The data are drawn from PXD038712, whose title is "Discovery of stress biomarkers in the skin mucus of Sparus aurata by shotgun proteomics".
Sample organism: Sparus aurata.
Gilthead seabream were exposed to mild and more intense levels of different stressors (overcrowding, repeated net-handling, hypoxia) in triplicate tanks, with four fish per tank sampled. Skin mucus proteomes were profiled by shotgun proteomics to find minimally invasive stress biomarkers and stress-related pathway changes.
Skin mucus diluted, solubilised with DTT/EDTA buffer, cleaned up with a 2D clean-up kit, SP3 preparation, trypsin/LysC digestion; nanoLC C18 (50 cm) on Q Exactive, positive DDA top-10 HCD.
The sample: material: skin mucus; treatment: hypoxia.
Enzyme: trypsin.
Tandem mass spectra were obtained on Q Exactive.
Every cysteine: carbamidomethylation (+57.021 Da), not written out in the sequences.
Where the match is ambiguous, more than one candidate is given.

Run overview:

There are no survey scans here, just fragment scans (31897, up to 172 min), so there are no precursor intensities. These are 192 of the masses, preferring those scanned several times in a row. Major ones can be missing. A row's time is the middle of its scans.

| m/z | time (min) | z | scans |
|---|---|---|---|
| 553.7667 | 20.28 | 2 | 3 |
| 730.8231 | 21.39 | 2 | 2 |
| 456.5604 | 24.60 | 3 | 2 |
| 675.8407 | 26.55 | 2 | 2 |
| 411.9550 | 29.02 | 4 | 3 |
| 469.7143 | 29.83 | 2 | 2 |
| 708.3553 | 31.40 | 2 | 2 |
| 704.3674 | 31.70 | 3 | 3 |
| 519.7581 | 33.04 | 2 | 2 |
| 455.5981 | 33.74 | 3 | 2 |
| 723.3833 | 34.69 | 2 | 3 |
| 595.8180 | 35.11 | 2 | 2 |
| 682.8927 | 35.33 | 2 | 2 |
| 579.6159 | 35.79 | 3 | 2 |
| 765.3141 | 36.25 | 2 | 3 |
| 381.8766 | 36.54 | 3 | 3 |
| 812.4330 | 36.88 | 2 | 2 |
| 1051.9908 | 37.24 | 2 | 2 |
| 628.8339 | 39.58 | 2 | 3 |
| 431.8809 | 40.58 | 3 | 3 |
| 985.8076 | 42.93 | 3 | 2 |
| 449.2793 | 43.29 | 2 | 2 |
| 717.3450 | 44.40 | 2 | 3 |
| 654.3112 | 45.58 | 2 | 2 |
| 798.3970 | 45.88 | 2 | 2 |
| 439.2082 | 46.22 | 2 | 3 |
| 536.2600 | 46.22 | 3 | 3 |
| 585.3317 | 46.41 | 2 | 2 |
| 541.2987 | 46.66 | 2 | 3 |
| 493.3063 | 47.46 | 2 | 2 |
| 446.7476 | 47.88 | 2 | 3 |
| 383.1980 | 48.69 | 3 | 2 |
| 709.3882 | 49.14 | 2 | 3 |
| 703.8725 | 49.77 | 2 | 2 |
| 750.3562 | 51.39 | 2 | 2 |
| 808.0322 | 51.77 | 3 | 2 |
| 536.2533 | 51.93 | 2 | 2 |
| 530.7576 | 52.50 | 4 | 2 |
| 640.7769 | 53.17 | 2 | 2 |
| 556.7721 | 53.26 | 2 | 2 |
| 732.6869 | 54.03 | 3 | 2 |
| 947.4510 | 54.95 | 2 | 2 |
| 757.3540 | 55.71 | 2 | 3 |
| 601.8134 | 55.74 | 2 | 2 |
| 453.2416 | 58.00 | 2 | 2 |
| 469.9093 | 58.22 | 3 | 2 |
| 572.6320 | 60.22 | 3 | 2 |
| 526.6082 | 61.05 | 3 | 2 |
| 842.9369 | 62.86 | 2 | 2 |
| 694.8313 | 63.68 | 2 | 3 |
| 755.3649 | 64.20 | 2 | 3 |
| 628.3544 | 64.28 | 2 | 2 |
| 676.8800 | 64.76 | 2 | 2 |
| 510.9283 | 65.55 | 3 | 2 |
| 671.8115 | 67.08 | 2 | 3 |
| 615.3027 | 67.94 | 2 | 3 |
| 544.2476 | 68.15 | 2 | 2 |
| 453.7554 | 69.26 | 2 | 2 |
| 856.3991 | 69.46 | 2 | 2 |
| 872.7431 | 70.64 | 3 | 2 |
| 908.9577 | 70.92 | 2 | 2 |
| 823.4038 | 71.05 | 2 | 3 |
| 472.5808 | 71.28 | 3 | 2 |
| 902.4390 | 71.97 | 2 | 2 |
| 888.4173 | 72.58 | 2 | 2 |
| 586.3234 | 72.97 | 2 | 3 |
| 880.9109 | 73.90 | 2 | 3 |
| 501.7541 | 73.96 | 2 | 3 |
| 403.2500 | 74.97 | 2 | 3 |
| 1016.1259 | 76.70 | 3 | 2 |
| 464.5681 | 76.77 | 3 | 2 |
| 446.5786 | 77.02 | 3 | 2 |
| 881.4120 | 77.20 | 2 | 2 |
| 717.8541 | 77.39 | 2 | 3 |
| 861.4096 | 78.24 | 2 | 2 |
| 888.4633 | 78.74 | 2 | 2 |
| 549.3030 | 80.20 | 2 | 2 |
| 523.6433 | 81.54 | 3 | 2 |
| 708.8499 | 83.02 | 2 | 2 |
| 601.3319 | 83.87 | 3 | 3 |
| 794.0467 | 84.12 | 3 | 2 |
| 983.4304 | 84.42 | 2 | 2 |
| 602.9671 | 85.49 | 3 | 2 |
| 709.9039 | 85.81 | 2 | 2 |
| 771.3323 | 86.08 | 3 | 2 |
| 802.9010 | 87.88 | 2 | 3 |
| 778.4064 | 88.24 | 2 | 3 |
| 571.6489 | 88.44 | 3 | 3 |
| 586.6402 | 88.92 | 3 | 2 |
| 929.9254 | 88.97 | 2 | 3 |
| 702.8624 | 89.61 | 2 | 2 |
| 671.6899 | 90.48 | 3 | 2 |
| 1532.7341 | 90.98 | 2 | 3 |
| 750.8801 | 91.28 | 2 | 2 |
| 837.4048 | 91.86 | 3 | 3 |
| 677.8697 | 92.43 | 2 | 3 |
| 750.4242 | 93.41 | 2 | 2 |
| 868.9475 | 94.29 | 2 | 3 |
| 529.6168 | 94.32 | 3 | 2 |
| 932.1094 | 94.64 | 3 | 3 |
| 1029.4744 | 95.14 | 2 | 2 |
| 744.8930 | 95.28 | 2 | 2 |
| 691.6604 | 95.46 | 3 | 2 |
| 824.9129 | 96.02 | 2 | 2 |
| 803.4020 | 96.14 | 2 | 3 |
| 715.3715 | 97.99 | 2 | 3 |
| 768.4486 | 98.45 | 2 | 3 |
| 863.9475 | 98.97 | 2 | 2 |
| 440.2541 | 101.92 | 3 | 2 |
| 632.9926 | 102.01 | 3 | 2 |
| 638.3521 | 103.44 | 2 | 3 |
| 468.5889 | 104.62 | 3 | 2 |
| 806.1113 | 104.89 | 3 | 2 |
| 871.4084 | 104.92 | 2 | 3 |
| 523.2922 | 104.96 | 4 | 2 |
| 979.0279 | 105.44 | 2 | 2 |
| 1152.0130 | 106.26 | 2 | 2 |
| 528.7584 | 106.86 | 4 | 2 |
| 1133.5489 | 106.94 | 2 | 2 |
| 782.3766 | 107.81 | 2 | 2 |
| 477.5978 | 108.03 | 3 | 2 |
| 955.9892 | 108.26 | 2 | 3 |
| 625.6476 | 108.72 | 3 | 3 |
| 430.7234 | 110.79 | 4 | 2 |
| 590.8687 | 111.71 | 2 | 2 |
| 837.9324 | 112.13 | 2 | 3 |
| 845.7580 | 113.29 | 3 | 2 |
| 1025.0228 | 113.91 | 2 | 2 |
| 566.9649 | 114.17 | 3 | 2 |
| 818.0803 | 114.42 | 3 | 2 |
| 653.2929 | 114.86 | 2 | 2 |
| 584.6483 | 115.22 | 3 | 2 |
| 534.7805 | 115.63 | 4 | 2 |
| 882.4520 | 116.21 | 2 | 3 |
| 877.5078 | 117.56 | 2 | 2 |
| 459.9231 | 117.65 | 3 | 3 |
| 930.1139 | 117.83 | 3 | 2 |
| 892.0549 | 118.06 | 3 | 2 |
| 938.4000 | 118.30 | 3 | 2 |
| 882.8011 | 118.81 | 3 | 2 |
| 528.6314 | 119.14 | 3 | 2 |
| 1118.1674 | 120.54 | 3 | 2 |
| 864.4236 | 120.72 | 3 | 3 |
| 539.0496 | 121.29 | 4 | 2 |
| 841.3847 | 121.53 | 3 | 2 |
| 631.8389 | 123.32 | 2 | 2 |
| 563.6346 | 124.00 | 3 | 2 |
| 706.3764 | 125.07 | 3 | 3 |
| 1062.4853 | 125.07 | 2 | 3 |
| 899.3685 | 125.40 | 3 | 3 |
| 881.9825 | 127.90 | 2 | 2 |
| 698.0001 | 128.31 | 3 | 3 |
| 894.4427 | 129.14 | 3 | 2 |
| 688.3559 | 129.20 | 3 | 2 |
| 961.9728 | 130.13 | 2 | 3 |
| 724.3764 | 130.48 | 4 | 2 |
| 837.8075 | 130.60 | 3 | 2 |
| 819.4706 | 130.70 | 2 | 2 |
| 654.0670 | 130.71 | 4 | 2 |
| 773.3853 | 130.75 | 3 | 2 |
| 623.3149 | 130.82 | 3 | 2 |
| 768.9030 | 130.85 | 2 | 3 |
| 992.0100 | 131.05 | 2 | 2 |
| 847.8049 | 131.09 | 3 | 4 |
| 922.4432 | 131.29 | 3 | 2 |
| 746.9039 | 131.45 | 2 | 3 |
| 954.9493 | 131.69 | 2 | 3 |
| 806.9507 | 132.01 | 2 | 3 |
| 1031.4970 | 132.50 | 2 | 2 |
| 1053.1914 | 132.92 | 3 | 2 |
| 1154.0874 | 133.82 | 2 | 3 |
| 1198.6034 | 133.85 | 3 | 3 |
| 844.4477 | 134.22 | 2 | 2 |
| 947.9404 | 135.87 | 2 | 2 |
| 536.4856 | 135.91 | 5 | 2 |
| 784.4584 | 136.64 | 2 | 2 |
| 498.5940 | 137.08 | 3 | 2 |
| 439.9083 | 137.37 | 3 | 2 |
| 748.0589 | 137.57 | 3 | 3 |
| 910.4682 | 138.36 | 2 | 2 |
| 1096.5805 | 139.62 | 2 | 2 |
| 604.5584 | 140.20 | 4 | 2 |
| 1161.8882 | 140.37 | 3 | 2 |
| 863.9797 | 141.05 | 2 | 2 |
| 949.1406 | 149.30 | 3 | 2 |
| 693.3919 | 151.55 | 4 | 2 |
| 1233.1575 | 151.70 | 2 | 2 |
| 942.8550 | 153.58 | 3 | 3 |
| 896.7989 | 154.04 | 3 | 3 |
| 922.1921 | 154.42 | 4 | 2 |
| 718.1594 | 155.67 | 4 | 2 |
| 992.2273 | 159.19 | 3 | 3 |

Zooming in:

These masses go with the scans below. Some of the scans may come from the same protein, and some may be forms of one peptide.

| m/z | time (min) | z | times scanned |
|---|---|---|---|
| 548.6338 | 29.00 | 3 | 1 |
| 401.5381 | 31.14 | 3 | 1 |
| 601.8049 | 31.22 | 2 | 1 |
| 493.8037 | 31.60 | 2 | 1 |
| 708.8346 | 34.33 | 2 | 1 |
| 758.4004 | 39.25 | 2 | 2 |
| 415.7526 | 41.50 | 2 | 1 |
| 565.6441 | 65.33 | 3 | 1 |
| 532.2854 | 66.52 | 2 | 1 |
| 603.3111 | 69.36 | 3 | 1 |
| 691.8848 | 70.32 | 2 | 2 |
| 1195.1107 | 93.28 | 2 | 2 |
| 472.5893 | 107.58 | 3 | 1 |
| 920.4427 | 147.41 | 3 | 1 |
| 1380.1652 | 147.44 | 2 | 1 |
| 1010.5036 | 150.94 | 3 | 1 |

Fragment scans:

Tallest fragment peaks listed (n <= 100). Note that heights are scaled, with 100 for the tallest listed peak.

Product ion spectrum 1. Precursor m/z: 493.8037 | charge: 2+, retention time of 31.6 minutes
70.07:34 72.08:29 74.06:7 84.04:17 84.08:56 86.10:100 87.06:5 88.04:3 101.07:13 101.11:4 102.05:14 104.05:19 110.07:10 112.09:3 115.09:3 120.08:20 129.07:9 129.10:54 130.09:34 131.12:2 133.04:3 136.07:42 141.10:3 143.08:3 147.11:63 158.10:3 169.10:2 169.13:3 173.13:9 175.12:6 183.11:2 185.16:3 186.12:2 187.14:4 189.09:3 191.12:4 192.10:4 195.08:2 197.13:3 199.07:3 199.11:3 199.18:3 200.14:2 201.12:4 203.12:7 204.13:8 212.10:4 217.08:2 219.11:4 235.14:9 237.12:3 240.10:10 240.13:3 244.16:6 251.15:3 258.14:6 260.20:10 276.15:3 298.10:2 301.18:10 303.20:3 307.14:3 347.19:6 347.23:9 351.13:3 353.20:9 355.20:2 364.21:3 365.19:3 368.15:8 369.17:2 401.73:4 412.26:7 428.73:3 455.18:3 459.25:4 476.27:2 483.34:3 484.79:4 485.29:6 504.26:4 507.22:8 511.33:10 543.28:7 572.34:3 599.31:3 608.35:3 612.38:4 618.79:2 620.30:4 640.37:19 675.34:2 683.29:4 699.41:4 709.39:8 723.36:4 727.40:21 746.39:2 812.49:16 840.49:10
Candidate: RAALVESLK, 95%
From: Envoplakin a (evpla, A0A671YGU6)
Identified fragments:
| m/z | ion |
|---|---|
| 72.08 | V immonium |
| 84.04 | E-H2O immonium |
| 84.08 | K-NH3 immonium |
| 86.10 | L/I immonium |
| 101.11 | K immonium |
| 102.05 | E immonium |
| 112.09 | R-NH3 immonium |
| 129.10 | y1-H2O |
| 130.09 | y1-NH3 |
| 147.11 | y1 |
| 260.20 | y2 |
| 347.23 | y3 |
| 355.20 | b7-H2O^2+ |
| 364.21 | b7^2+ |
| 412.26 | b4 |
| 476.27 | y4 |
| 483.34 | a5 |
| 484.79 | p-H2O^2+ |
| 485.29 | p-NH3^2+ |
| 511.33 | b5 |
| 612.38 | a6 |
| 640.37 | b6 |
| 699.41 | a7 |
| 709.39 | b7-H2O |
| 727.40 | b7 |
| 812.49 | a8 |
| 840.49 | b8 |

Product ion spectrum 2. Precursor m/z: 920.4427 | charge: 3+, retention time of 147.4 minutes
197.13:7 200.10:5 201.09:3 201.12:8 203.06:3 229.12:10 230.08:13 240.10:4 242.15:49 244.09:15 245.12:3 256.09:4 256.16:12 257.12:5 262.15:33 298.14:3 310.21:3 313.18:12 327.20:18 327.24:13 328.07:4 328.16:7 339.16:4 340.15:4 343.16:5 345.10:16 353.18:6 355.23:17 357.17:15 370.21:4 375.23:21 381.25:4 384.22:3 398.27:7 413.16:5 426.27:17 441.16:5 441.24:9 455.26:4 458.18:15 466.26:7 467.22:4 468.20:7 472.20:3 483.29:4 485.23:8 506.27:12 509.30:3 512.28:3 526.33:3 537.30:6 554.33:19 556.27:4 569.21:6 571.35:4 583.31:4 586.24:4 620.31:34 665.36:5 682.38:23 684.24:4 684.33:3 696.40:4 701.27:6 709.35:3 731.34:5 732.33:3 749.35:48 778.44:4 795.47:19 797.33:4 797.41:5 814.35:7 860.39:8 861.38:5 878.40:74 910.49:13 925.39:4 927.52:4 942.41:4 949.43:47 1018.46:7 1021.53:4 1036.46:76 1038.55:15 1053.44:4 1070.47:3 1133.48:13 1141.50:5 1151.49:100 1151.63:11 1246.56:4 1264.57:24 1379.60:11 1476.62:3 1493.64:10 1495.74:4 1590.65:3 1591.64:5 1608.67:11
Candidate: VAALAQQLDQLDNDLDSAEENMLSR, 99%
From: Envoplakin a (evpla, A0A671YGU6)
Identified fragments:
| m/z | ion |
|---|---|
| 200.10 | int(AQ) |
| 201.09 | int(AE) |
| 201.12 | int(LS) |
| 203.06 | int(DS) |
| 229.12 | int(LD) |
| 230.08 | int(DN) |
| 242.15 | b3 |
| 244.09 | int(DQ) |
| 245.12 | y2-NH3 |
| 256.16 | int(AAL) |
| 257.12 | int(QQ) |
| 262.15 | y2 |
| 313.18 | int(LAQ) |
| 327.20 | int(AALA) |
| 327.24 | a4 |
| 328.16 | int(AQQ) |
| 343.16 | int(LDN) |
| 345.10 | int(DND) |
| 355.23 | b4 |
| 357.17 | int(QLD) |
| 370.21 | int(QQL) |
| 375.23 | y3 |
| 384.22 | int(ALAQ) |
| 398.27 | a5 |
| 426.27 | b5 |
| 441.24 | int(LAQQ) |
| 458.18 | int(LDND) |
| 472.20 | int(DQLD) |
| 485.23 | int(QQLD) |
| 506.27 | y4 |
| 526.33 | a6 |
| 537.30 | b6-NH3 |
| 554.33 | b6 |
| 620.31 | y5 |
| 665.36 | b7-NH3 |
| 682.38 | b7 |
| 731.34 | y6-H2O |
| 732.33 | y6-NH3 |
| 749.35 | y6 |
| 778.44 | b8-NH3 |
| 795.47 | b8 |
| 860.39 | y7-H2O |
| 861.38 | y15^2+ |
| 878.40 | y7 |
| 910.49 | b9 |
| 949.43 | y8 |
| 1018.46 | y9-H2O |
| 1021.53 | b10-NH3 |
| 1036.46 | y9 |
| 1038.55 | b10 |
| 1133.48 | y10-H2O |
| 1151.49 | y10 |
| 1151.63 | b11 |
| 1246.56 | y11-H2O |
| 1264.57 | y11 |
| 1379.60 | y12 |
| 1476.62 | y13-NH3 |
| 1493.64 | y13 |
| 1590.65 | y14-H2O |
| 1591.64 | y14-NH3 |
| 1608.67 | y14 |

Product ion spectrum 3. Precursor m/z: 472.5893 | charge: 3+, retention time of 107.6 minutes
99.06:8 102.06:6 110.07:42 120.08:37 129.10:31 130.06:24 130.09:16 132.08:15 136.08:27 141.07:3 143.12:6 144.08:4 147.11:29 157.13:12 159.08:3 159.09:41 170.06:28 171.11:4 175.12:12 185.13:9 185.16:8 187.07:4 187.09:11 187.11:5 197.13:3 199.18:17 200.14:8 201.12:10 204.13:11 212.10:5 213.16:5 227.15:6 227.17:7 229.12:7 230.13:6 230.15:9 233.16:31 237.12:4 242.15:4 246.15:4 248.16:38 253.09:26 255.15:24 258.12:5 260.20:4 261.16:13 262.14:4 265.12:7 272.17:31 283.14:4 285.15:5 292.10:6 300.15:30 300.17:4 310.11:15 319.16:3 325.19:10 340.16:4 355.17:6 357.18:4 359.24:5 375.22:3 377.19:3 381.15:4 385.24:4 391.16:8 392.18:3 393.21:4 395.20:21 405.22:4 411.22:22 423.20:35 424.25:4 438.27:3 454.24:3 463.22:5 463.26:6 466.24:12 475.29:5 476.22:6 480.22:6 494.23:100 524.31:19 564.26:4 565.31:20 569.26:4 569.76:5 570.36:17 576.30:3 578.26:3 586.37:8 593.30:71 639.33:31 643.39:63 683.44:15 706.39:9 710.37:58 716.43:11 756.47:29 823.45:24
Candidate: HDGIAVLADLYTK, 99%
From: Envoplakin a (evpla, A0A671YGU6)
Identified fragments:
| m/z | ion |
|---|---|
| 110.07 | H immonium |
| 129.10 | y1-H2O |
| 130.09 | y1-NH3 |
| 136.08 | Y immonium |
| 143.12 | int(GI-CO) |
| 147.11 | y1 |
| 157.13 | int(IA-CO) |
| 159.08 | int(AD-CO) |
| 171.11 | int(GI) |
| 185.13 | int(IA) |
| 185.16 | int(VL-CO) |
| 187.07 | int(AD) |
| 201.12 | int(DL-CO) |
| 212.10 | b4^2+ |
| 213.16 | int(VL) |
| 229.12 | int(DL) |
| 230.15 | y2-H2O |
| 237.12 | int(YT-CO) |
| 242.15 | int(GIA) |
| 248.16 | y2 |
| 253.09 | b2 |
| 265.12 | int(YT) |
| 292.10 | b3-H2O |
| 300.15 | int(LAD) |
| 310.11 | b3 |
| 357.18 | int(DGIA) |
| 392.18 | int(DLY) |
| 393.21 | y3-H2O |
| 395.20 | a4 |
| 411.22 | y3 |
| 423.20 | b4 |
| 463.22 | int(ADLY) |
| 466.24 | a5 |
| 476.22 | b5-H2O |
| 494.23 | b5 |
| 524.31 | y4 |
| 565.31 | a6 |
| 593.30 | b6 |
| 639.33 | y5 |
| 706.39 | b7 |
| 710.37 | y6 |
| 823.45 | y7 |

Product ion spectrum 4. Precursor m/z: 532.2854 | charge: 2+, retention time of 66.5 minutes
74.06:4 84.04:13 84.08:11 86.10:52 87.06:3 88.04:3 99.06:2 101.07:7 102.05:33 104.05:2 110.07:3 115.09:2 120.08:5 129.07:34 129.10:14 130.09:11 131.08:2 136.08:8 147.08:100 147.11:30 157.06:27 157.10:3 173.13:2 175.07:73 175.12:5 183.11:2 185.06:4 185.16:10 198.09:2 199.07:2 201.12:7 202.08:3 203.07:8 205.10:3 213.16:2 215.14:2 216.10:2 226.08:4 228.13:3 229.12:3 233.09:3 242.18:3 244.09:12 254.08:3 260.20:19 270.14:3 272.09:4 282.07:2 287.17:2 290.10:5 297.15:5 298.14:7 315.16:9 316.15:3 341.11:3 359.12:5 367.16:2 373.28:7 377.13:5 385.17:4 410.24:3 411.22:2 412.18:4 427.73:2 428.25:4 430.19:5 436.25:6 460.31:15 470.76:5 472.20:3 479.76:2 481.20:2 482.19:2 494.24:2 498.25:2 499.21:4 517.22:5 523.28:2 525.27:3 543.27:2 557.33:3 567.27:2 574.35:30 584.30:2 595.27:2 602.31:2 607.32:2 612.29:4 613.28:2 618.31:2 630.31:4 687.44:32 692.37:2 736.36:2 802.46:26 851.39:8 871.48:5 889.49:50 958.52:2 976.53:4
Candidate: SSSDLNSLLK, 99%
From: Envoplakin a (evpla, A0A671YGU6)
Identified fragments:
| m/z | ion |
|---|---|
| 84.08 | K-NH3 immonium |
| 86.10 | L/I immonium |
| 87.06 | N immonium |
| 88.04 | D immonium |
| 129.10 | y1-H2O |
| 130.09 | y1-NH3 |
| 147.08 | a2 |
| 147.11 | y1 |
| 157.06 | b2-H2O |
| 173.13 | int(SL-CO) |
| 175.07 | b2 |
| 183.11 | int(SL-H2O) |
| 185.06 | int(SD-H2O) |
| 201.12 | int(SL) |
| 202.08 | int(NS) |
| 203.07 | int(SD) |
| 228.13 | int(LN) |
| 229.12 | int(DL) |
| 242.18 | y2-H2O |
| 244.09 | b3-H2O |
| 260.20 | y2 |
| 272.09 | int(SSD-H2O) |
| 290.10 | int(SSD) |
| 297.15 | int(LNS-H2O) |
| 298.14 | int(SDL-H2O) |
| 315.16 | int(LNS) |
| 316.15 | int(SDL) |
| 359.12 | b4-H2O |
| 373.28 | y3 |
| 377.13 | b4 |
| 428.25 | int(LNSL) |
| 430.19 | int(SDLN) |
| 436.25 | y8-H2O^2+ |
| 460.31 | y4 |
| 472.20 | b5-H2O |
| 479.76 | y9-H2O^2+ |
| 523.28 | p-H2O^2+ |
| 557.33 | y5-NH3 |
| 574.35 | y5 |
| 687.44 | y6 |
| 802.46 | y7 |
| 871.48 | y8-H2O |
| 889.49 | y8 |
| 958.52 | y9-H2O |
| 976.53 | y9 |

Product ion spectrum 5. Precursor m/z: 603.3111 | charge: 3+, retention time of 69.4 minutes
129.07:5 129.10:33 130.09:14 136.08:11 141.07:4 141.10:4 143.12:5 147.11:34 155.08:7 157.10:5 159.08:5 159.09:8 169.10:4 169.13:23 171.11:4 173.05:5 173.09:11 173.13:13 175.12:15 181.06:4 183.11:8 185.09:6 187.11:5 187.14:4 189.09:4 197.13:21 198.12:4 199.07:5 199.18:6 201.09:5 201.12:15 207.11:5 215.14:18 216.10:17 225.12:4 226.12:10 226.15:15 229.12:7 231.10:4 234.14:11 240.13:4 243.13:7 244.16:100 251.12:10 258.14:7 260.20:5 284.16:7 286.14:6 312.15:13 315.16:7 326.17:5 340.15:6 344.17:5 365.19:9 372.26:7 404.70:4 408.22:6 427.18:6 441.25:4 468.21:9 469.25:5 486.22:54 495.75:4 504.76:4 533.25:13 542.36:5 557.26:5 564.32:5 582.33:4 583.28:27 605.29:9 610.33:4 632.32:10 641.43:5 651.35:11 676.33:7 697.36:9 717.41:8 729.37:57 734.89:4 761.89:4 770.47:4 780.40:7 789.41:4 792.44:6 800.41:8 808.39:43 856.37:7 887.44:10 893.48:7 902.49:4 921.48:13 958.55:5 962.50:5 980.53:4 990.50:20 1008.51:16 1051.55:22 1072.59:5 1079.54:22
Candidate: (-17.03)-QDISRPQLSAPVSSDPK, 98%
From: Envoplakin a (evpla, A0A671YGU6)
Identified fragments:
| m/z | ion |
|---|---|
| 129.10 | y1-H2O |
| 130.09 | y1-NH3 |
| 141.07 | int(SA-H2O) |
| 141.10 | int(AP-CO) |
| 147.11 | y1 |
| 159.08 | int(SA) |
| 169.10 | int(AP) |
| 169.13 | int(PV-CO) |
| 173.13 | int(IS-CO) |
| 183.11 | int(IS-H2O) |
| 187.11 | int(VS) |
| 197.13 | int(PV) |
| 198.12 | int(PQ-CO) |
| 199.07 | a2 |
| 201.12 | int(IS) |
| 226.12 | int(PQ) |
| 226.15 | y2-H2O |
| 229.12 | int(DI) |
| 244.16 | y2 |
| 284.16 | int(PVS) |
| 312.15 | a3 |
| 340.15 | b3 |
| 365.19 | y7^2+ |
| 404.70 | b7^2+ |
| 427.18 | b4 |
| 469.25 | int(SRPQ) |
| 486.22 | int(PVSSD) |
| 495.75 | b9-H2O^2+ |
| 504.76 | b9^2+ |
| 533.25 | y5 |
| 583.28 | b5 |
| 632.32 | y6 |
| 729.37 | y7 |
| 734.89 | y14^2+ |
| 780.40 | a7 |
| 800.41 | y8 |
| 808.39 | b7 |
| 887.44 | y9 |
| 893.48 | a8 |
| 921.48 | b8 |
| 990.50 | b9-H2O |
| 1008.51 | b9 |
| 1051.55 | a10 |
| 1079.54 | b10 |

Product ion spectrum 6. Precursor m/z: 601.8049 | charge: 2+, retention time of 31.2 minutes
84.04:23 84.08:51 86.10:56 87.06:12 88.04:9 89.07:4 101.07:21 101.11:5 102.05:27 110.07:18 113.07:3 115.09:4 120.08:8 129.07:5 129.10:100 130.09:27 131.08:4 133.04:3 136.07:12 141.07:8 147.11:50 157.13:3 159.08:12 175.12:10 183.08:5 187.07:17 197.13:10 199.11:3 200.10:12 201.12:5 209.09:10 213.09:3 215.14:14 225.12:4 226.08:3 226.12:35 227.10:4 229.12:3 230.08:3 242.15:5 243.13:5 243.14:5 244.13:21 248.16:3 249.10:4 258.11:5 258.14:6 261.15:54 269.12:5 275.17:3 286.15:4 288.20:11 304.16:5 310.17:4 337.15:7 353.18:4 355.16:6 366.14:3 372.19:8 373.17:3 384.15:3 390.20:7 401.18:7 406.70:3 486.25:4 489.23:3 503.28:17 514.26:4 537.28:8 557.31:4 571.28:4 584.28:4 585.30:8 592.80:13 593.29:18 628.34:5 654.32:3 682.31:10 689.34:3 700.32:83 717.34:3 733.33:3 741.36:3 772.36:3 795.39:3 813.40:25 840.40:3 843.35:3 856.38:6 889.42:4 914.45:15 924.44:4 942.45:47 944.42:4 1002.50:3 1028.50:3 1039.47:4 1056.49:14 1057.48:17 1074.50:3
Candidate: ERDLADLENK, 99%
From: Envoplakin a (evpla, A0A671YGU6)
Identified fragments:
| m/z | ion |
|---|---|
| 84.04 | E-H2O immonium |
| 84.08 | K-NH3 immonium |
| 86.10 | L/I immonium |
| 87.06 | N immonium |
| 88.04 | D immonium |
| 101.11 | K immonium |
| 102.05 | a1 |
| 129.10 | y1-H2O |
| 130.09 | y1-NH3 |
| 147.11 | y1 |
| 159.08 | int(AD-CO) |
| 187.07 | int(AD) |
| 201.12 | int(DL-CO) |
| 215.14 | int(LE-CO) |
| 225.12 | int(LE-H2O) |
| 229.12 | int(DL) |
| 243.13 | int(LE) |
| 243.14 | y2-H2O |
| 244.13 | y2-NH3 |
| 261.15 | y2 |
| 269.12 | b2-NH3 |
| 286.15 | b2 |
| 372.19 | y3-H2O |
| 373.17 | y3-NH3 |
| 384.15 | b3-NH3 |
| 390.20 | y3 |
| 401.18 | b3 |
| 486.25 | y4-NH3 |
| 503.28 | y4 |
| 514.26 | b4 |
| 537.28 | y9^2+ |
| 585.30 | b5 |
| 592.80 | p-H2O^2+ |
| 593.29 | p-NH3^2+ |
| 682.31 | b6-H2O |
| 689.34 | y6 |
| 700.32 | b6 |
| 795.39 | b7-H2O |
| 813.40 | b7 |
| 914.45 | a8 |
| 924.44 | b8-H2O |
| 942.45 | b8 |
| 1028.50 | a9 |
| 1039.47 | b9-NH3 |
| 1056.49 | b9 |

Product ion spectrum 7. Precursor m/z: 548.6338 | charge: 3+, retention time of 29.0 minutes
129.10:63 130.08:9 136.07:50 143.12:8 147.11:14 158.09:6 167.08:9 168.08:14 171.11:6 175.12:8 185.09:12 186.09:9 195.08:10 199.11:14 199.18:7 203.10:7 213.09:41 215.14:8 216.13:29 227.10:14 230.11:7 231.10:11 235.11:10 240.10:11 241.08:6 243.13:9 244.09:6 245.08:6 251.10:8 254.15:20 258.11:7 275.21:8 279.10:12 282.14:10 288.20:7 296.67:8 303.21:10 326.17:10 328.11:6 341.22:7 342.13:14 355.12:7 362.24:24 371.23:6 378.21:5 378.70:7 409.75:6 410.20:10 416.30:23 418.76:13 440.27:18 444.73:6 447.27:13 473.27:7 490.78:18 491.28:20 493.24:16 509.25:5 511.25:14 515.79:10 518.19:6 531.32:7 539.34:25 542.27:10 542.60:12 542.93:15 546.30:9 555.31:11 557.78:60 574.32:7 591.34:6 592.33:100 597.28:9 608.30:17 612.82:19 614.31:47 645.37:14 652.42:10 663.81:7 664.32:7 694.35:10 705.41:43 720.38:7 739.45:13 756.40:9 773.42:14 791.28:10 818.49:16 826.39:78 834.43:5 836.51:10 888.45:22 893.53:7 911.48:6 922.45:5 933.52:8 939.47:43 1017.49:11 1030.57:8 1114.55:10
Candidate: KIEQDPDLITESKK, 99%
From: Envoplakin a (evpla, A0A671YGU6)
Identified fragments:
| m/z | ion |
|---|---|
| 129.10 | y1-H2O |
| 130.08 | y1-NH3 |
| 147.11 | y1 |
| 275.21 | y2 |
| 296.67 | y5^2+ |
| 326.17 | int(PDL) |
| 328.11 | int(DPD) |
| 362.24 | y3 |
| 371.23 | b3 |
| 409.75 | y7^2+ |
| 473.27 | y4-H2O |
| 491.28 | y4 |
| 515.79 | y9^2+ |
| 574.32 | y5-H2O |
| 592.33 | y5 |
| 597.28 | b5-NH3 |
| 614.31 | b5 |
| 705.41 | y6 |
| 818.49 | y7 |
| 826.39 | b7 |
| 911.48 | a8 |
| 922.45 | b8-NH3 |
| 933.52 | y8 |
| 939.47 | b8 |
| 1030.57 | y9 |

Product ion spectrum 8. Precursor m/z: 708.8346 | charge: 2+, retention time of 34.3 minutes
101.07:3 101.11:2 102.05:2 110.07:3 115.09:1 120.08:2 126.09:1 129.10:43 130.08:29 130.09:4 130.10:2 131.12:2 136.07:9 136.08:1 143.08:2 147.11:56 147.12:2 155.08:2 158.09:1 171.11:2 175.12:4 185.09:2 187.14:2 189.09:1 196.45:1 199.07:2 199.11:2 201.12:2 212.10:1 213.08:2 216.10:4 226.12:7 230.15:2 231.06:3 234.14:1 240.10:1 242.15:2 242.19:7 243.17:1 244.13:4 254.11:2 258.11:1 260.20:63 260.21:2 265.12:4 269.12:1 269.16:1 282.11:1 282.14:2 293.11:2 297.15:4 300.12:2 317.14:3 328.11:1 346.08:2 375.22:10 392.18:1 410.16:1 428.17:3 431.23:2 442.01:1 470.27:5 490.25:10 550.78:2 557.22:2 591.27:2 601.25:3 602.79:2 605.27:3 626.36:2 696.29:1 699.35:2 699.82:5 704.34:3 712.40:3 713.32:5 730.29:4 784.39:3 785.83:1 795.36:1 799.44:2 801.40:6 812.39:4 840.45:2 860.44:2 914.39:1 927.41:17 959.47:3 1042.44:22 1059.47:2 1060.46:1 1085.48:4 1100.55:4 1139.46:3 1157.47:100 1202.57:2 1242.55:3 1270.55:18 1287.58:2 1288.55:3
Candidate: (-17.03)-QTSQERVDDDLK, 99%
From: Envoplakin a (evpla, A0A671YGU6)
Identified fragments:
| m/z | ion |
|---|---|
| 101.07 | Q immonium |
| 101.11 | K immonium |
| 102.05 | E immonium |
| 129.10 | y1-H2O |
| 130.08 | y1-NH3 |
| 147.11 | y1 |
| 185.09 | a2 |
| 189.09 | int(TS) |
| 213.08 | b2 |
| 216.10 | int(SQ) |
| 231.06 | int(DD) |
| 240.10 | int(QE-H2O) |
| 242.19 | y2-H2O |
| 243.17 | y2-NH3 |
| 258.11 | int(QE) |
| 260.20 | y2 |
| 282.11 | b3-H2O |
| 300.12 | b3 |
| 317.14 | int(TSQ) |
| 346.08 | int(DDD) |
| 375.22 | y3 |
| 410.16 | b4-H2O |
| 428.17 | b4 |
| 490.25 | y4 |
| 557.22 | b5 |
| 602.79 | y10^2+ |
| 605.27 | y5 |
| 696.29 | b6-NH3 |
| 699.82 | p-H2O^2+ |
| 704.34 | y6 |
| 713.32 | b6 |
| 784.39 | a7 |
| 795.36 | b7-NH3 |
| 812.39 | b7 |
| 860.44 | y7 |
| 927.41 | b8 |
| 1042.44 | b9 |
| 1139.46 | b10-H2O |
| 1157.47 | b10 |
| 1242.55 | a11 |
| 1270.55 | b11 |

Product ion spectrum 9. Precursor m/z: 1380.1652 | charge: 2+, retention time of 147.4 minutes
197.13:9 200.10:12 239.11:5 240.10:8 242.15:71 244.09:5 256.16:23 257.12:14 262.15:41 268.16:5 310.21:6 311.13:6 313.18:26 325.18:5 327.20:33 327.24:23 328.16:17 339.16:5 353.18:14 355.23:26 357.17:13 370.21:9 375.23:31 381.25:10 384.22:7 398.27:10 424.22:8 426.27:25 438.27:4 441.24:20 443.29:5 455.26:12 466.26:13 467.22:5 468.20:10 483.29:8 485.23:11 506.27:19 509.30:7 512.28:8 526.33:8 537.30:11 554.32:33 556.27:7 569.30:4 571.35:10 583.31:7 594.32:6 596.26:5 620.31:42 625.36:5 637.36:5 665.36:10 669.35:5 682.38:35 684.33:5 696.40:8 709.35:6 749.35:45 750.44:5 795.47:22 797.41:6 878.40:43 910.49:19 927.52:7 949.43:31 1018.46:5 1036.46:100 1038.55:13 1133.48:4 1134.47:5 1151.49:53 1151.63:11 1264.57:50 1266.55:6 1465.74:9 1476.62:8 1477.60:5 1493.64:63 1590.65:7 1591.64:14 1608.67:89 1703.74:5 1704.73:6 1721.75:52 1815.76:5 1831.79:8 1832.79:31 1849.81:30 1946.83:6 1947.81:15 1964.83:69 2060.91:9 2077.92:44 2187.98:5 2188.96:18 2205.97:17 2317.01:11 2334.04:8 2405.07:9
Same neutral mass as scan 2, at another charge and at about the same time. Recurring here: scan 2's y6, y7, y8, y9, y10, y11, y13 and y14.
Candidate: VAALAQQLDQLDNDLDSAEENMLSR, 99%
From: Envoplakin a (evpla, A0A671YGU6)
Identified fragments:
| m/z | ion |
|---|---|
| 200.10 | int(AQ) |
| 242.15 | b3 |
| 244.09 | int(DQ) |
| 256.16 | int(AAL) |
| 257.12 | int(QQ) |
| 262.15 | y2 |
| 313.18 | int(LAQ) |
| 327.20 | int(AALA) |
| 327.24 | a4 |
| 328.16 | int(AQQ) |
| 355.23 | b4 |
| 357.17 | int(QLD) |
| 370.21 | int(QQL) |
| 375.23 | y3 |
| 384.22 | int(ALAQ) |
| 398.27 | a5 |
| 426.27 | b5 |
| 441.24 | int(LAQQ) |
| 485.23 | int(QQLD) |
| 506.27 | y4 |
| 526.33 | a6 |
| 537.30 | b6-NH3 |
| 554.32 | b6 |
| 620.31 | y5 |
| 665.36 | b7-NH3 |
| 682.38 | b7 |
| 749.35 | y6 |
| 795.47 | b8 |
| 878.40 | y7 |
| 910.49 | b9 |
| 949.43 | y8 |
| 1018.46 | y9-H2O |
| 1036.46 | y9 |
| 1038.55 | b10 |
| 1133.48 | y10-H2O |
| 1134.47 | y10-NH3 |
| 1151.49 | y10 |
| 1151.63 | b11 |
| 1264.57 | y11 |
| 1476.62 | y13-NH3 |
| 1493.64 | y13 |
| 1590.65 | y14-H2O |
| 1591.64 | y14-NH3 |
| 1608.67 | y14 |
| 1703.74 | y15-H2O |
| 1704.73 | y15-NH3 |
| 1721.75 | y15 |
| 1831.79 | y16-H2O |
| 1832.79 | y16-NH3 |
| 1849.81 | y16 |
| 1946.83 | y17-H2O |
| 1947.81 | y17-NH3 |
| 1964.83 | y17 |
| 2060.91 | y18-NH3 |
| 2077.92 | y18 |
| 2187.98 | y19-H2O |
| 2188.96 | y19-NH3 |
| 2205.97 | y19 |
| 2317.01 | y20-NH3 |
| 2334.04 | y20 |
| 2405.07 | y21 |

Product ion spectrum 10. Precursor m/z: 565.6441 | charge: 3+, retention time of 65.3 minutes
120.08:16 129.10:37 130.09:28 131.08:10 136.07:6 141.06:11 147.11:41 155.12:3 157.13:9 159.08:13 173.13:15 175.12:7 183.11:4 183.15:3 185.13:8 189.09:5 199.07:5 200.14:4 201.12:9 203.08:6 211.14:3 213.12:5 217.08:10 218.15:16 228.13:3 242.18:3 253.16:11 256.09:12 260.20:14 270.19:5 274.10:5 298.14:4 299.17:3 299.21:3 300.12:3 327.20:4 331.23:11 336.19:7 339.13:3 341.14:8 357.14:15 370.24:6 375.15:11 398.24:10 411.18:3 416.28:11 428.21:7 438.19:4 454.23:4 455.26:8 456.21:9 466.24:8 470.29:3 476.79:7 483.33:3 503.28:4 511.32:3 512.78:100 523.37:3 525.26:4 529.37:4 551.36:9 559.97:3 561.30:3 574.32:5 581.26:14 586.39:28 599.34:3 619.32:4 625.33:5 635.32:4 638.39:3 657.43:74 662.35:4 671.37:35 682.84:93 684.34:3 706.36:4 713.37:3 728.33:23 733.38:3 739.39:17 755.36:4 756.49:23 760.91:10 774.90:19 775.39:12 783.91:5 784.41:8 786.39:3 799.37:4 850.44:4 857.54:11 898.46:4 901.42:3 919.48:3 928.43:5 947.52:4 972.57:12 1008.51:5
Candidate: LRAPLSRDDPAGDLAK, 99%
From: Envoplakin a (evpla, A0A671YGU6)
Identified fragments:
| m/z | ion |
|---|---|
| 129.10 | y1-H2O |
| 130.09 | y1-NH3 |
| 147.11 | y1 |
| 157.13 | int(LA-CO) |
| 183.15 | int(PL-CO) |
| 185.13 | int(LA) |
| 200.14 | y2-H2O |
| 201.12 | y2-NH3 |
| 211.14 | int(PL) |
| 218.15 | y2 |
| 253.16 | b2-NH3 |
| 270.19 | b2 |
| 331.23 | y3 |
| 336.19 | y7^2+ |
| 341.14 | int(DPAG) |
| 454.23 | int(PAGDL) |
| 455.26 | b8^2+ |
| 503.28 | y5 |
| 512.78 | b9^2+ |
| 523.37 | a5 |
| 525.26 | int(PAGDLA) |
| 551.36 | b5 |
| 559.97 | p-NH3^3+ |
| 561.30 | b10^2+ |
| 574.32 | y6 |
| 625.33 | b12^2+ |
| 638.39 | b6 |
| 671.37 | y7 |
| 682.84 | b13^2+ |
| 713.37 | y14^2+ |
| 739.39 | b14^2+ |
| 774.90 | b15^2+ |
| 786.39 | y8 |
| 901.42 | y9 |
Apparently also in the isolation window: GTDTVAGIGVIK/2 at m/z 565.83, with b2 159.08, y2 260.20, b3 274.10, b4 375.15, y4 416.28, y5 529.37, y6 586.39, y7 657.43, y8 756.49, y9 857.54, y10 972.57

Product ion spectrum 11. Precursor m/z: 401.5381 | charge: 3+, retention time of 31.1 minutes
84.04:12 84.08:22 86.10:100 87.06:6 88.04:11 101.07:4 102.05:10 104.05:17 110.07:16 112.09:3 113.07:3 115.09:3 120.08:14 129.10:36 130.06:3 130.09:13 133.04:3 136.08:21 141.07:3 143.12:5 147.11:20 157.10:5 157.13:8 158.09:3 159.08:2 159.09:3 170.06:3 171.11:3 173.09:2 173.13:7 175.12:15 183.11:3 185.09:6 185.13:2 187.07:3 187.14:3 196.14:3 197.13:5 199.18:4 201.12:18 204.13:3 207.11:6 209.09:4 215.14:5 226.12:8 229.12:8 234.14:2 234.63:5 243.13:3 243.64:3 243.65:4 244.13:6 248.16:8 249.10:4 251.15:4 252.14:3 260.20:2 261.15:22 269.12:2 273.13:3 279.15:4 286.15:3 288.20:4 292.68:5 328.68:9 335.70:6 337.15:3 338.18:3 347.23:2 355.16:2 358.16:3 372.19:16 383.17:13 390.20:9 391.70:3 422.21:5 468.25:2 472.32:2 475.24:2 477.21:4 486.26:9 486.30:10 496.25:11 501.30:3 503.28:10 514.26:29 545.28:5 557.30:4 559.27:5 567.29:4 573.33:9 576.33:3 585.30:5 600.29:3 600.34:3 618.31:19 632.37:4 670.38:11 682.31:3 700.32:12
The same neutral mass as scan 6, in a different charge state and at about the same time. Shared peaks include that scan's b2, b4, b5, b6, y1, y2, y3 and y4.
Candidate: ERDLADLENK, 99%
From: Envoplakin a (evpla, A0A671YGU6)
Identified fragments:
| m/z | ion |
|---|---|
| 84.04 | E-H2O immonium |
| 84.08 | K-NH3 immonium |
| 86.10 | L/I immonium |
| 87.06 | N immonium |
| 88.04 | D immonium |
| 102.05 | a1 |
| 112.09 | R-NH3 immonium |
| 129.10 | y1-H2O |
| 130.09 | y1-NH3 |
| 147.11 | y1 |
| 157.13 | int(LA-CO) |
| 159.08 | int(AD-CO) |
| 185.13 | int(LA) |
| 187.07 | int(AD) |
| 201.12 | int(DL-CO) |
| 215.14 | int(LE-CO) |
| 229.12 | int(DL) |
| 243.13 | int(LE) |
| 244.13 | y2-NH3 |
| 252.14 | y4^2+ |
| 261.15 | y2 |
| 269.12 | b2-NH3 |
| 286.15 | b2 |
| 358.16 | int(DLE) |
| 372.19 | y3-H2O |
| 383.17 | b3-H2O |
| 390.20 | y3 |
| 486.26 | a4 |
| 496.25 | b4-H2O |
| 503.28 | y4 |
| 514.26 | b4 |
| 557.30 | a5 |
| 567.29 | b5-H2O |
| 585.30 | b5 |
| 600.29 | y5-H2O |
| 618.31 | y5 |
| 682.31 | b6-H2O |
| 700.32 | b6 |

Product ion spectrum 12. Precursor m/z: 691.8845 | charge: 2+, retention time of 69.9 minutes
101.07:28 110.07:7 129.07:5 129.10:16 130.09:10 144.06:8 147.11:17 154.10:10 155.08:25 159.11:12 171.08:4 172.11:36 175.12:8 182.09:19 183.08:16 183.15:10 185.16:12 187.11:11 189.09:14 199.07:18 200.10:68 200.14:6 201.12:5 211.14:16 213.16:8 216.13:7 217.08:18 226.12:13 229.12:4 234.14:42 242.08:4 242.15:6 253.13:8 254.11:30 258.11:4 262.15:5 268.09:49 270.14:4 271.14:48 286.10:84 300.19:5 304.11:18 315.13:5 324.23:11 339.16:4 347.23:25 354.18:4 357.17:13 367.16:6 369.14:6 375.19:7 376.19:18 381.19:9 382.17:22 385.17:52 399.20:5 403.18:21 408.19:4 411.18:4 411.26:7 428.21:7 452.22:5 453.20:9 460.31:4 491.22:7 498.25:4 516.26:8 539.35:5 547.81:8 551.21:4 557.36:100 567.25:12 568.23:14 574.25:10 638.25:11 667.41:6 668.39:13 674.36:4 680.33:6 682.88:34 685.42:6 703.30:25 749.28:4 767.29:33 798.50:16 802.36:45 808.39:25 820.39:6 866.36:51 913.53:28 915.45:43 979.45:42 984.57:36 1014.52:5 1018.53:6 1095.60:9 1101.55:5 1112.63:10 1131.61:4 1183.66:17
Candidate: QAAQADLQPLLSK, 99%
From: Envoplakin a (evpla, A0A671YGU6)
Identified fragments:
| m/z | ion |
|---|---|
| 101.07 | a1 |
| 129.10 | y1-H2O |
| 130.09 | y1-NH3 |
| 147.11 | y1 |
| 172.11 | a2 |
| 182.09 | b2-H2O |
| 183.08 | b2-NH3 |
| 183.15 | int(PL-CO) |
| 200.10 | b2 |
| 201.12 | int(LS) |
| 211.14 | int(PL) |
| 216.13 | y2-H2O |
| 226.12 | int(QP) |
| 229.12 | int(DL) |
| 234.14 | y2 |
| 242.15 | int(LQ) |
| 253.13 | b3-H2O |
| 254.11 | b3-NH3 |
| 271.14 | b3 |
| 315.13 | int(QAD) |
| 324.23 | int(PLL) |
| 347.23 | y3 |
| 357.17 | int(DLQ) |
| 381.19 | b4-H2O |
| 382.17 | b4-NH3 |
| 399.20 | b4 |
| 411.26 | int(PLLS) |
| 428.21 | int(QADL) |
| 452.22 | b5-H2O |
| 453.20 | b5-NH3 |
| 460.31 | y4 |
| 539.35 | y5-H2O |
| 547.81 | y10-H2O^2+ |
| 557.36 | y5 |
| 567.25 | b6-H2O |
| 568.23 | b6-NH3 |
| 667.41 | y6-H2O |
| 668.39 | y6-NH3 |
| 680.33 | b7-H2O |
| 682.88 | p-H2O^2+ |
| 685.42 | y6 |
| 798.50 | y7 |
| 808.39 | b8-H2O |
| 913.53 | y8 |
| 984.57 | y9 |
| 1018.53 | b10-H2O |
| 1095.60 | y10-NH3 |
| 1112.63 | y10 |
| 1131.61 | b11-H2O |
| 1183.66 | y11 |
Apparently also in the isolation window: DTSVIVEM(+15.99)DNSR/2 at m/z 691.32, with y1 175.12, b2 217.08, y2 262.15, b3 304.11, y3 376.19, b4 403.18, y4 491.22, b5 516.26, y5 638.25, y6 767.29, y7 866.36, y8 979.45

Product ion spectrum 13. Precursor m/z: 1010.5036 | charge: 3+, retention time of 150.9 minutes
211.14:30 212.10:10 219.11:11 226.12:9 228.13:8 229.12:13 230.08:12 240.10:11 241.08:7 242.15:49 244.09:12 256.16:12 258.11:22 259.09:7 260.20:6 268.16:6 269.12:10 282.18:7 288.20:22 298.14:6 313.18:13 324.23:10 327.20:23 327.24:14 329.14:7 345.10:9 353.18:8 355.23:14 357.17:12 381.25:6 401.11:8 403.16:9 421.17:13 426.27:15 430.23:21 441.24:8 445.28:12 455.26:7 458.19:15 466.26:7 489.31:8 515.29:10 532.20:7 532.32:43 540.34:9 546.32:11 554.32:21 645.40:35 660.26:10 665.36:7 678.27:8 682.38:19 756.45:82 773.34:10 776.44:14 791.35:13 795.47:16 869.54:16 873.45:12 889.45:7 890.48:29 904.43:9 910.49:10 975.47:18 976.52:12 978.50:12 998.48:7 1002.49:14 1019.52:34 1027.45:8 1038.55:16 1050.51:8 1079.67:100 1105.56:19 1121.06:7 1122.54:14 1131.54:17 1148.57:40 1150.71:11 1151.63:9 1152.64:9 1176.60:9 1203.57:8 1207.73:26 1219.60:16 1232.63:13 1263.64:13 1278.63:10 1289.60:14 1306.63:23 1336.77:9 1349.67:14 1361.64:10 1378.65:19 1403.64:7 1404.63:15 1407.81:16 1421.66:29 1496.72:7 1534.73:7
Compared with scan 9, this peptide measures about 270.17 Da heavier. Shared peaks include that scan's b4, b5, b6, b7, b8, b9, b10 and b11. Shifted by that mass: scan 9's y2 to 532.32 (y4 here), y3 to 645.40 (y5 here), y4 to 776.44 (y6 here), y5 to 890.48 (y7 here), y6 to 1019.52 (y8 here).
Candidate: VAALAQQLDQLDNDLDSAEENMLSR(+0.98)LR, 90%
From: Envoplakin a (evpla, A0A671YGU6)
Identified fragments:
| m/z | ion |
|---|---|
| 242.15 | b3 |
| 256.16 | int(AAL) |
| 288.20 | y2 |
| 313.18 | int(LAQ) |
| 327.20 | int(AALA) |
| 327.24 | a4 |
| 345.10 | int(DND) |
| 355.23 | b4 |
| 357.17 | int(QLD) |
| 426.27 | b5 |
| 441.24 | int(LAQQ) |
| 445.28 | y3 |
| 458.19 | int(LDND) |
| 515.29 | y4-NH3 |
| 532.32 | y4 |
| 554.32 | b6 |
| 645.40 | y5 |
| 665.36 | b7-NH3 |
| 682.38 | b7 |
| 776.44 | y6 |
| 795.47 | b8 |
| 873.45 | y7-NH3 |
| 890.48 | y7 |
| 910.49 | b9 |
| 1002.49 | y8-NH3 |
| 1019.52 | y8 |
| 1038.55 | b10 |
| 1131.54 | y9-NH3 |
| 1148.57 | y9 |
| 1151.63 | b11 |
| 1152.64 | b11 isotope |
| 1219.60 | y10 |
| 1289.60 | y11-NH3 |
| 1306.63 | y11 |
| 1403.64 | y12-H2O |
| 1404.63 | y12-NH3 |
| 1421.66 | y12 |
| 1534.73 | y13 |

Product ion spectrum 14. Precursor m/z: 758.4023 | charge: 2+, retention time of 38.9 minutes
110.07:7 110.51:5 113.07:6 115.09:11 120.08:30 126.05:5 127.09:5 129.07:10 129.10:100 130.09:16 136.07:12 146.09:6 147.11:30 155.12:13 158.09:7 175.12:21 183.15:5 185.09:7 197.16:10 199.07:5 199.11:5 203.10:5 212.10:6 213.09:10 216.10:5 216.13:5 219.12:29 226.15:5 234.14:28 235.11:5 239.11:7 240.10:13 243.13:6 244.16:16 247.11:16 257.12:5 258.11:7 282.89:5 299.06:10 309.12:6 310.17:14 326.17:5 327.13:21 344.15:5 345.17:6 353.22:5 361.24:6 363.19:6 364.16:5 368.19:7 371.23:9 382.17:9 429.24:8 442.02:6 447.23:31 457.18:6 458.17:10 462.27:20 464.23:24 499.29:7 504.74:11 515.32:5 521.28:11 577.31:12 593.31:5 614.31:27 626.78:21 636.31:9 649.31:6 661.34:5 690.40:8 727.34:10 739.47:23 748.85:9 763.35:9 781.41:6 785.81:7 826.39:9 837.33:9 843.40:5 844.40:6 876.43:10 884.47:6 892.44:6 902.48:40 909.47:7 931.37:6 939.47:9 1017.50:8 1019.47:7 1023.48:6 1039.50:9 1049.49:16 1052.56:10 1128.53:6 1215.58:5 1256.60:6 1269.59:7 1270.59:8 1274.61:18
Compared with scan 7, this peptide measures about 128.09 Da lighter. Shared peaks include that scan's b3, b5, b7, b8 and y1. Shifted by that mass: scan 7's y3 to 234.14 (y2 here), y4 to 363.19 (y3 here), y5 to 464.23 (y4 here), y6 to 577.31 (y5 here), y7 to 690.40 (y6 here).
Candidate: KIEQDPDLITESK, 99%
From: Envoplakin a (evpla, A0A671YGU6)
Identified fragments:
| m/z | ion |
|---|---|
| 129.10 | y1-H2O |
| 130.09 | y1-NH3 |
| 147.11 | y1 |
| 216.13 | y2-H2O |
| 234.14 | y2 |
| 326.17 | int(PDL) |
| 345.17 | y3-H2O |
| 353.22 | b3-H2O |
| 363.19 | y3 |
| 371.23 | b3 |
| 464.23 | y4 |
| 499.29 | b4 |
| 577.31 | y5 |
| 614.31 | b5 |
| 690.40 | y6 |
| 826.39 | b7 |
| 884.47 | y8-H2O |
| 902.48 | y8 |
| 939.47 | b8 |
| 1017.50 | y9 |
| 1052.56 | b9 |
| 1128.53 | y10-NH3 |
| 1256.60 | y11-H2O |
| 1274.61 | y11 |

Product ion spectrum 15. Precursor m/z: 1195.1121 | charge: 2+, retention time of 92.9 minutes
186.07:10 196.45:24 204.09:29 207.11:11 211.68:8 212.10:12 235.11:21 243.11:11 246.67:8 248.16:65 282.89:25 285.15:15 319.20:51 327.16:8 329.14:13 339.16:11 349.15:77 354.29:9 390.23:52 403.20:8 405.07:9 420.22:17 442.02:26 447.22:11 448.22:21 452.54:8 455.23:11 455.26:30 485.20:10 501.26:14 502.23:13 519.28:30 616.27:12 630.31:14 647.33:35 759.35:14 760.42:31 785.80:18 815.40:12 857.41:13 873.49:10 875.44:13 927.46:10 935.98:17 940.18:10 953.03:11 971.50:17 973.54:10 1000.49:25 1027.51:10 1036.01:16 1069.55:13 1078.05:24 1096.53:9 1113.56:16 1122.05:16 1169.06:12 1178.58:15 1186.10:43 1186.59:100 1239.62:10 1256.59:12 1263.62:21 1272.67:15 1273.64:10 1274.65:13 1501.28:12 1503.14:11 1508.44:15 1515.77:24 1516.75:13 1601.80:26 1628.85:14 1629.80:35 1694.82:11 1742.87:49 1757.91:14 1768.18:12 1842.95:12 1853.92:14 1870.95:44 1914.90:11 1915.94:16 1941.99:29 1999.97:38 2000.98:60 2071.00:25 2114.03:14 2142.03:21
Candidate: YANVANQLNERENLLQEAATK, 99%
From: Envoplakin a (evpla, A0A671YGU6)
Identified fragments:
| m/z | ion |
|---|---|
| 207.11 | a2 |
| 235.11 | b2 |
| 243.11 | int(NQ) |
| 248.16 | y2 |
| 285.15 | int(ANV) |
| 319.20 | y3 |
| 329.14 | int(QEA) |
| 349.15 | b3 |
| 390.23 | y4 |
| 420.22 | a4 |
| 448.22 | b4 |
| 501.26 | y5-H2O |
| 502.23 | b5-NH3 |
| 519.28 | y5 |
| 616.27 | b6-NH3 |
| 630.31 | y6-NH3 |
| 647.33 | y6 |
| 760.42 | y7 |
| 815.40 | b14^2+ |
| 857.41 | b8-NH3 |
| 873.49 | y8 |
| 927.46 | b16-NH3^2+ |
| 935.98 | b16^2+ |
| 971.50 | y17^2+ |
| 1000.49 | b17^2+ |
| 1027.51 | b18-NH3^2+ |
| 1036.01 | b18^2+ |
| 1069.55 | y19-NH3^2+ |
| 1078.05 | y19^2+ |
| 1113.56 | y20^2+ |
| 1122.05 | b20^2+ |
| 1186.10 | p-H2O^2+ |
| 1186.59 | p-NH3^2+ |
| 1256.59 | b11-NH3 |
| 1272.67 | y11 |
| 1515.77 | y13 |
| 1601.80 | a14 |
| 1628.85 | y14 |
| 1629.80 | b14 |
| 1742.87 | b15 |
| 1842.95 | a16 |
| 1853.92 | b16-NH3 |
| 1870.95 | b16 |
| 1941.99 | y17 |
| 1999.97 | b17 |
| 2000.98 | b17 isotope |
| 2071.00 | b18 |
| 2142.03 | b19 |

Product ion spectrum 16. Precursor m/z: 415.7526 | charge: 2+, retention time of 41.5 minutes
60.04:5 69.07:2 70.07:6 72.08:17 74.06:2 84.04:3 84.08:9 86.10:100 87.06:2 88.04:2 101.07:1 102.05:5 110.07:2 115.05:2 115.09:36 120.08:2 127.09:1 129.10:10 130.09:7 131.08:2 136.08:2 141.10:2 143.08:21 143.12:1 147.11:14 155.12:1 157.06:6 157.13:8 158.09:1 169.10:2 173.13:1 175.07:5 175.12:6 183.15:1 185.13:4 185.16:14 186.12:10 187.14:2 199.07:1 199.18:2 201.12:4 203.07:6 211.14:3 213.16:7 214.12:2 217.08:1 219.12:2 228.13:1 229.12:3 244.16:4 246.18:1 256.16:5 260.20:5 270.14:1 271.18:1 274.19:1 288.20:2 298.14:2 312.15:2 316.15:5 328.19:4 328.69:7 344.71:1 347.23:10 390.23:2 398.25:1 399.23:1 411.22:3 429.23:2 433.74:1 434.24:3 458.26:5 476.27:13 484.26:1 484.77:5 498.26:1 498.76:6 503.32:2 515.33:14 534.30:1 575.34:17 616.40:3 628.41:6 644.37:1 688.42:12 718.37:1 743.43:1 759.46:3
Against scan 1, this peptide measures about 156.10 Da lighter. Recurring here: scan 1's y1, y2, y3 and y4. Shifted by that mass: that scan's b4 to 256.16 (b3 here).
Candidate: AALVESLK, 99%
From: Envoplakin a (evpla, A0A671YGU6)
Identified fragments:
| m/z | ion |
|---|---|
| 60.04 | S immonium |
| 72.08 | V immonium |
| 84.04 | E-H2O immonium |
| 84.08 | K-NH3 immonium |
| 86.10 | L/I immonium |
| 102.05 | E immonium |
| 115.09 | a2 |
| 129.10 | y1-H2O |
| 130.09 | y1-NH3 |
| 143.08 | b2 |
| 147.11 | y1 |
| 157.13 | int(AL-CO) |
| 173.13 | int(SL-CO) |
| 185.13 | int(AL) |
| 185.16 | int(LV-CO) |
| 199.07 | int(ES-H2O) |
| 201.12 | int(SL) |
| 213.16 | int(LV) |
| 217.08 | int(ES) |
| 229.12 | int(VE) |
| 256.16 | b3 |
| 260.20 | y2 |
| 298.14 | int(VES-H2O) |
| 316.15 | int(VES) |
| 344.71 | y6^2+ |
| 347.23 | y3 |
| 429.23 | int(LVES) |
| 458.26 | y4-H2O |
| 476.27 | y4 |
| 575.34 | y5 |
| 688.42 | y6 |
| 759.46 | y7 |

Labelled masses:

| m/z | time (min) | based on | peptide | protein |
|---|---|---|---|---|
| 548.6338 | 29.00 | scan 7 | KIEQDPDLITESKK | evpla |
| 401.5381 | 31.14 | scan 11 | ERDLADLENK | evpla |
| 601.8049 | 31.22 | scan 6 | ERDLADLENK | evpla |
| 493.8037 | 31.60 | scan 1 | RAALVESLK | evpla |
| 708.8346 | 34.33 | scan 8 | (-17.03)-QTSQERVDDDLK | evpla |
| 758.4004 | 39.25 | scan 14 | KIEQDPDLITESK | evpla |
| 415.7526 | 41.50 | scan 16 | AALVESLK | evpla |
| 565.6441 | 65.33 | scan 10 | LRAPLSRDDPAGDLAK | evpla |
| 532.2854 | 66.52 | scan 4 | SSSDLNSLLK | evpla |
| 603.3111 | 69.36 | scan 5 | (-17.03)-QDISRPQLSAPVSSDPK | evpla |
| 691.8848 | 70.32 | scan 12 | QAAQADLQPLLSK | evpla |
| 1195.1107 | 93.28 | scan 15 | YANVANQLNERENLLQEAATK | evpla |
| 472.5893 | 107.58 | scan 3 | HDGIAVLADLYTK | evpla |
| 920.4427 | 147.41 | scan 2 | VAALAQQLDQLDNDLDSAEENMLSR | evpla |
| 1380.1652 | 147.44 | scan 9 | VAALAQQLDQLDNDLDSAEENMLSR | evpla |
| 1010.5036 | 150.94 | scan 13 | VAALAQQLDQLDNDLDSAEENMLSR(+0.98)LR | evpla |

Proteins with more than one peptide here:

- Scans 1, 2, 3, 4, 5, 6, 7, 8, 9, 10, 11, 12, 13, 14, 15 and 16: 14 peptides of Envoplakin a (evpla, A0A671YGU6). These scans cover residues 474-482, 486-543, 563-575, 593-605, 707-727, 763-774, 883-892, 942-951 and 1114-1127 of its 1991 residues.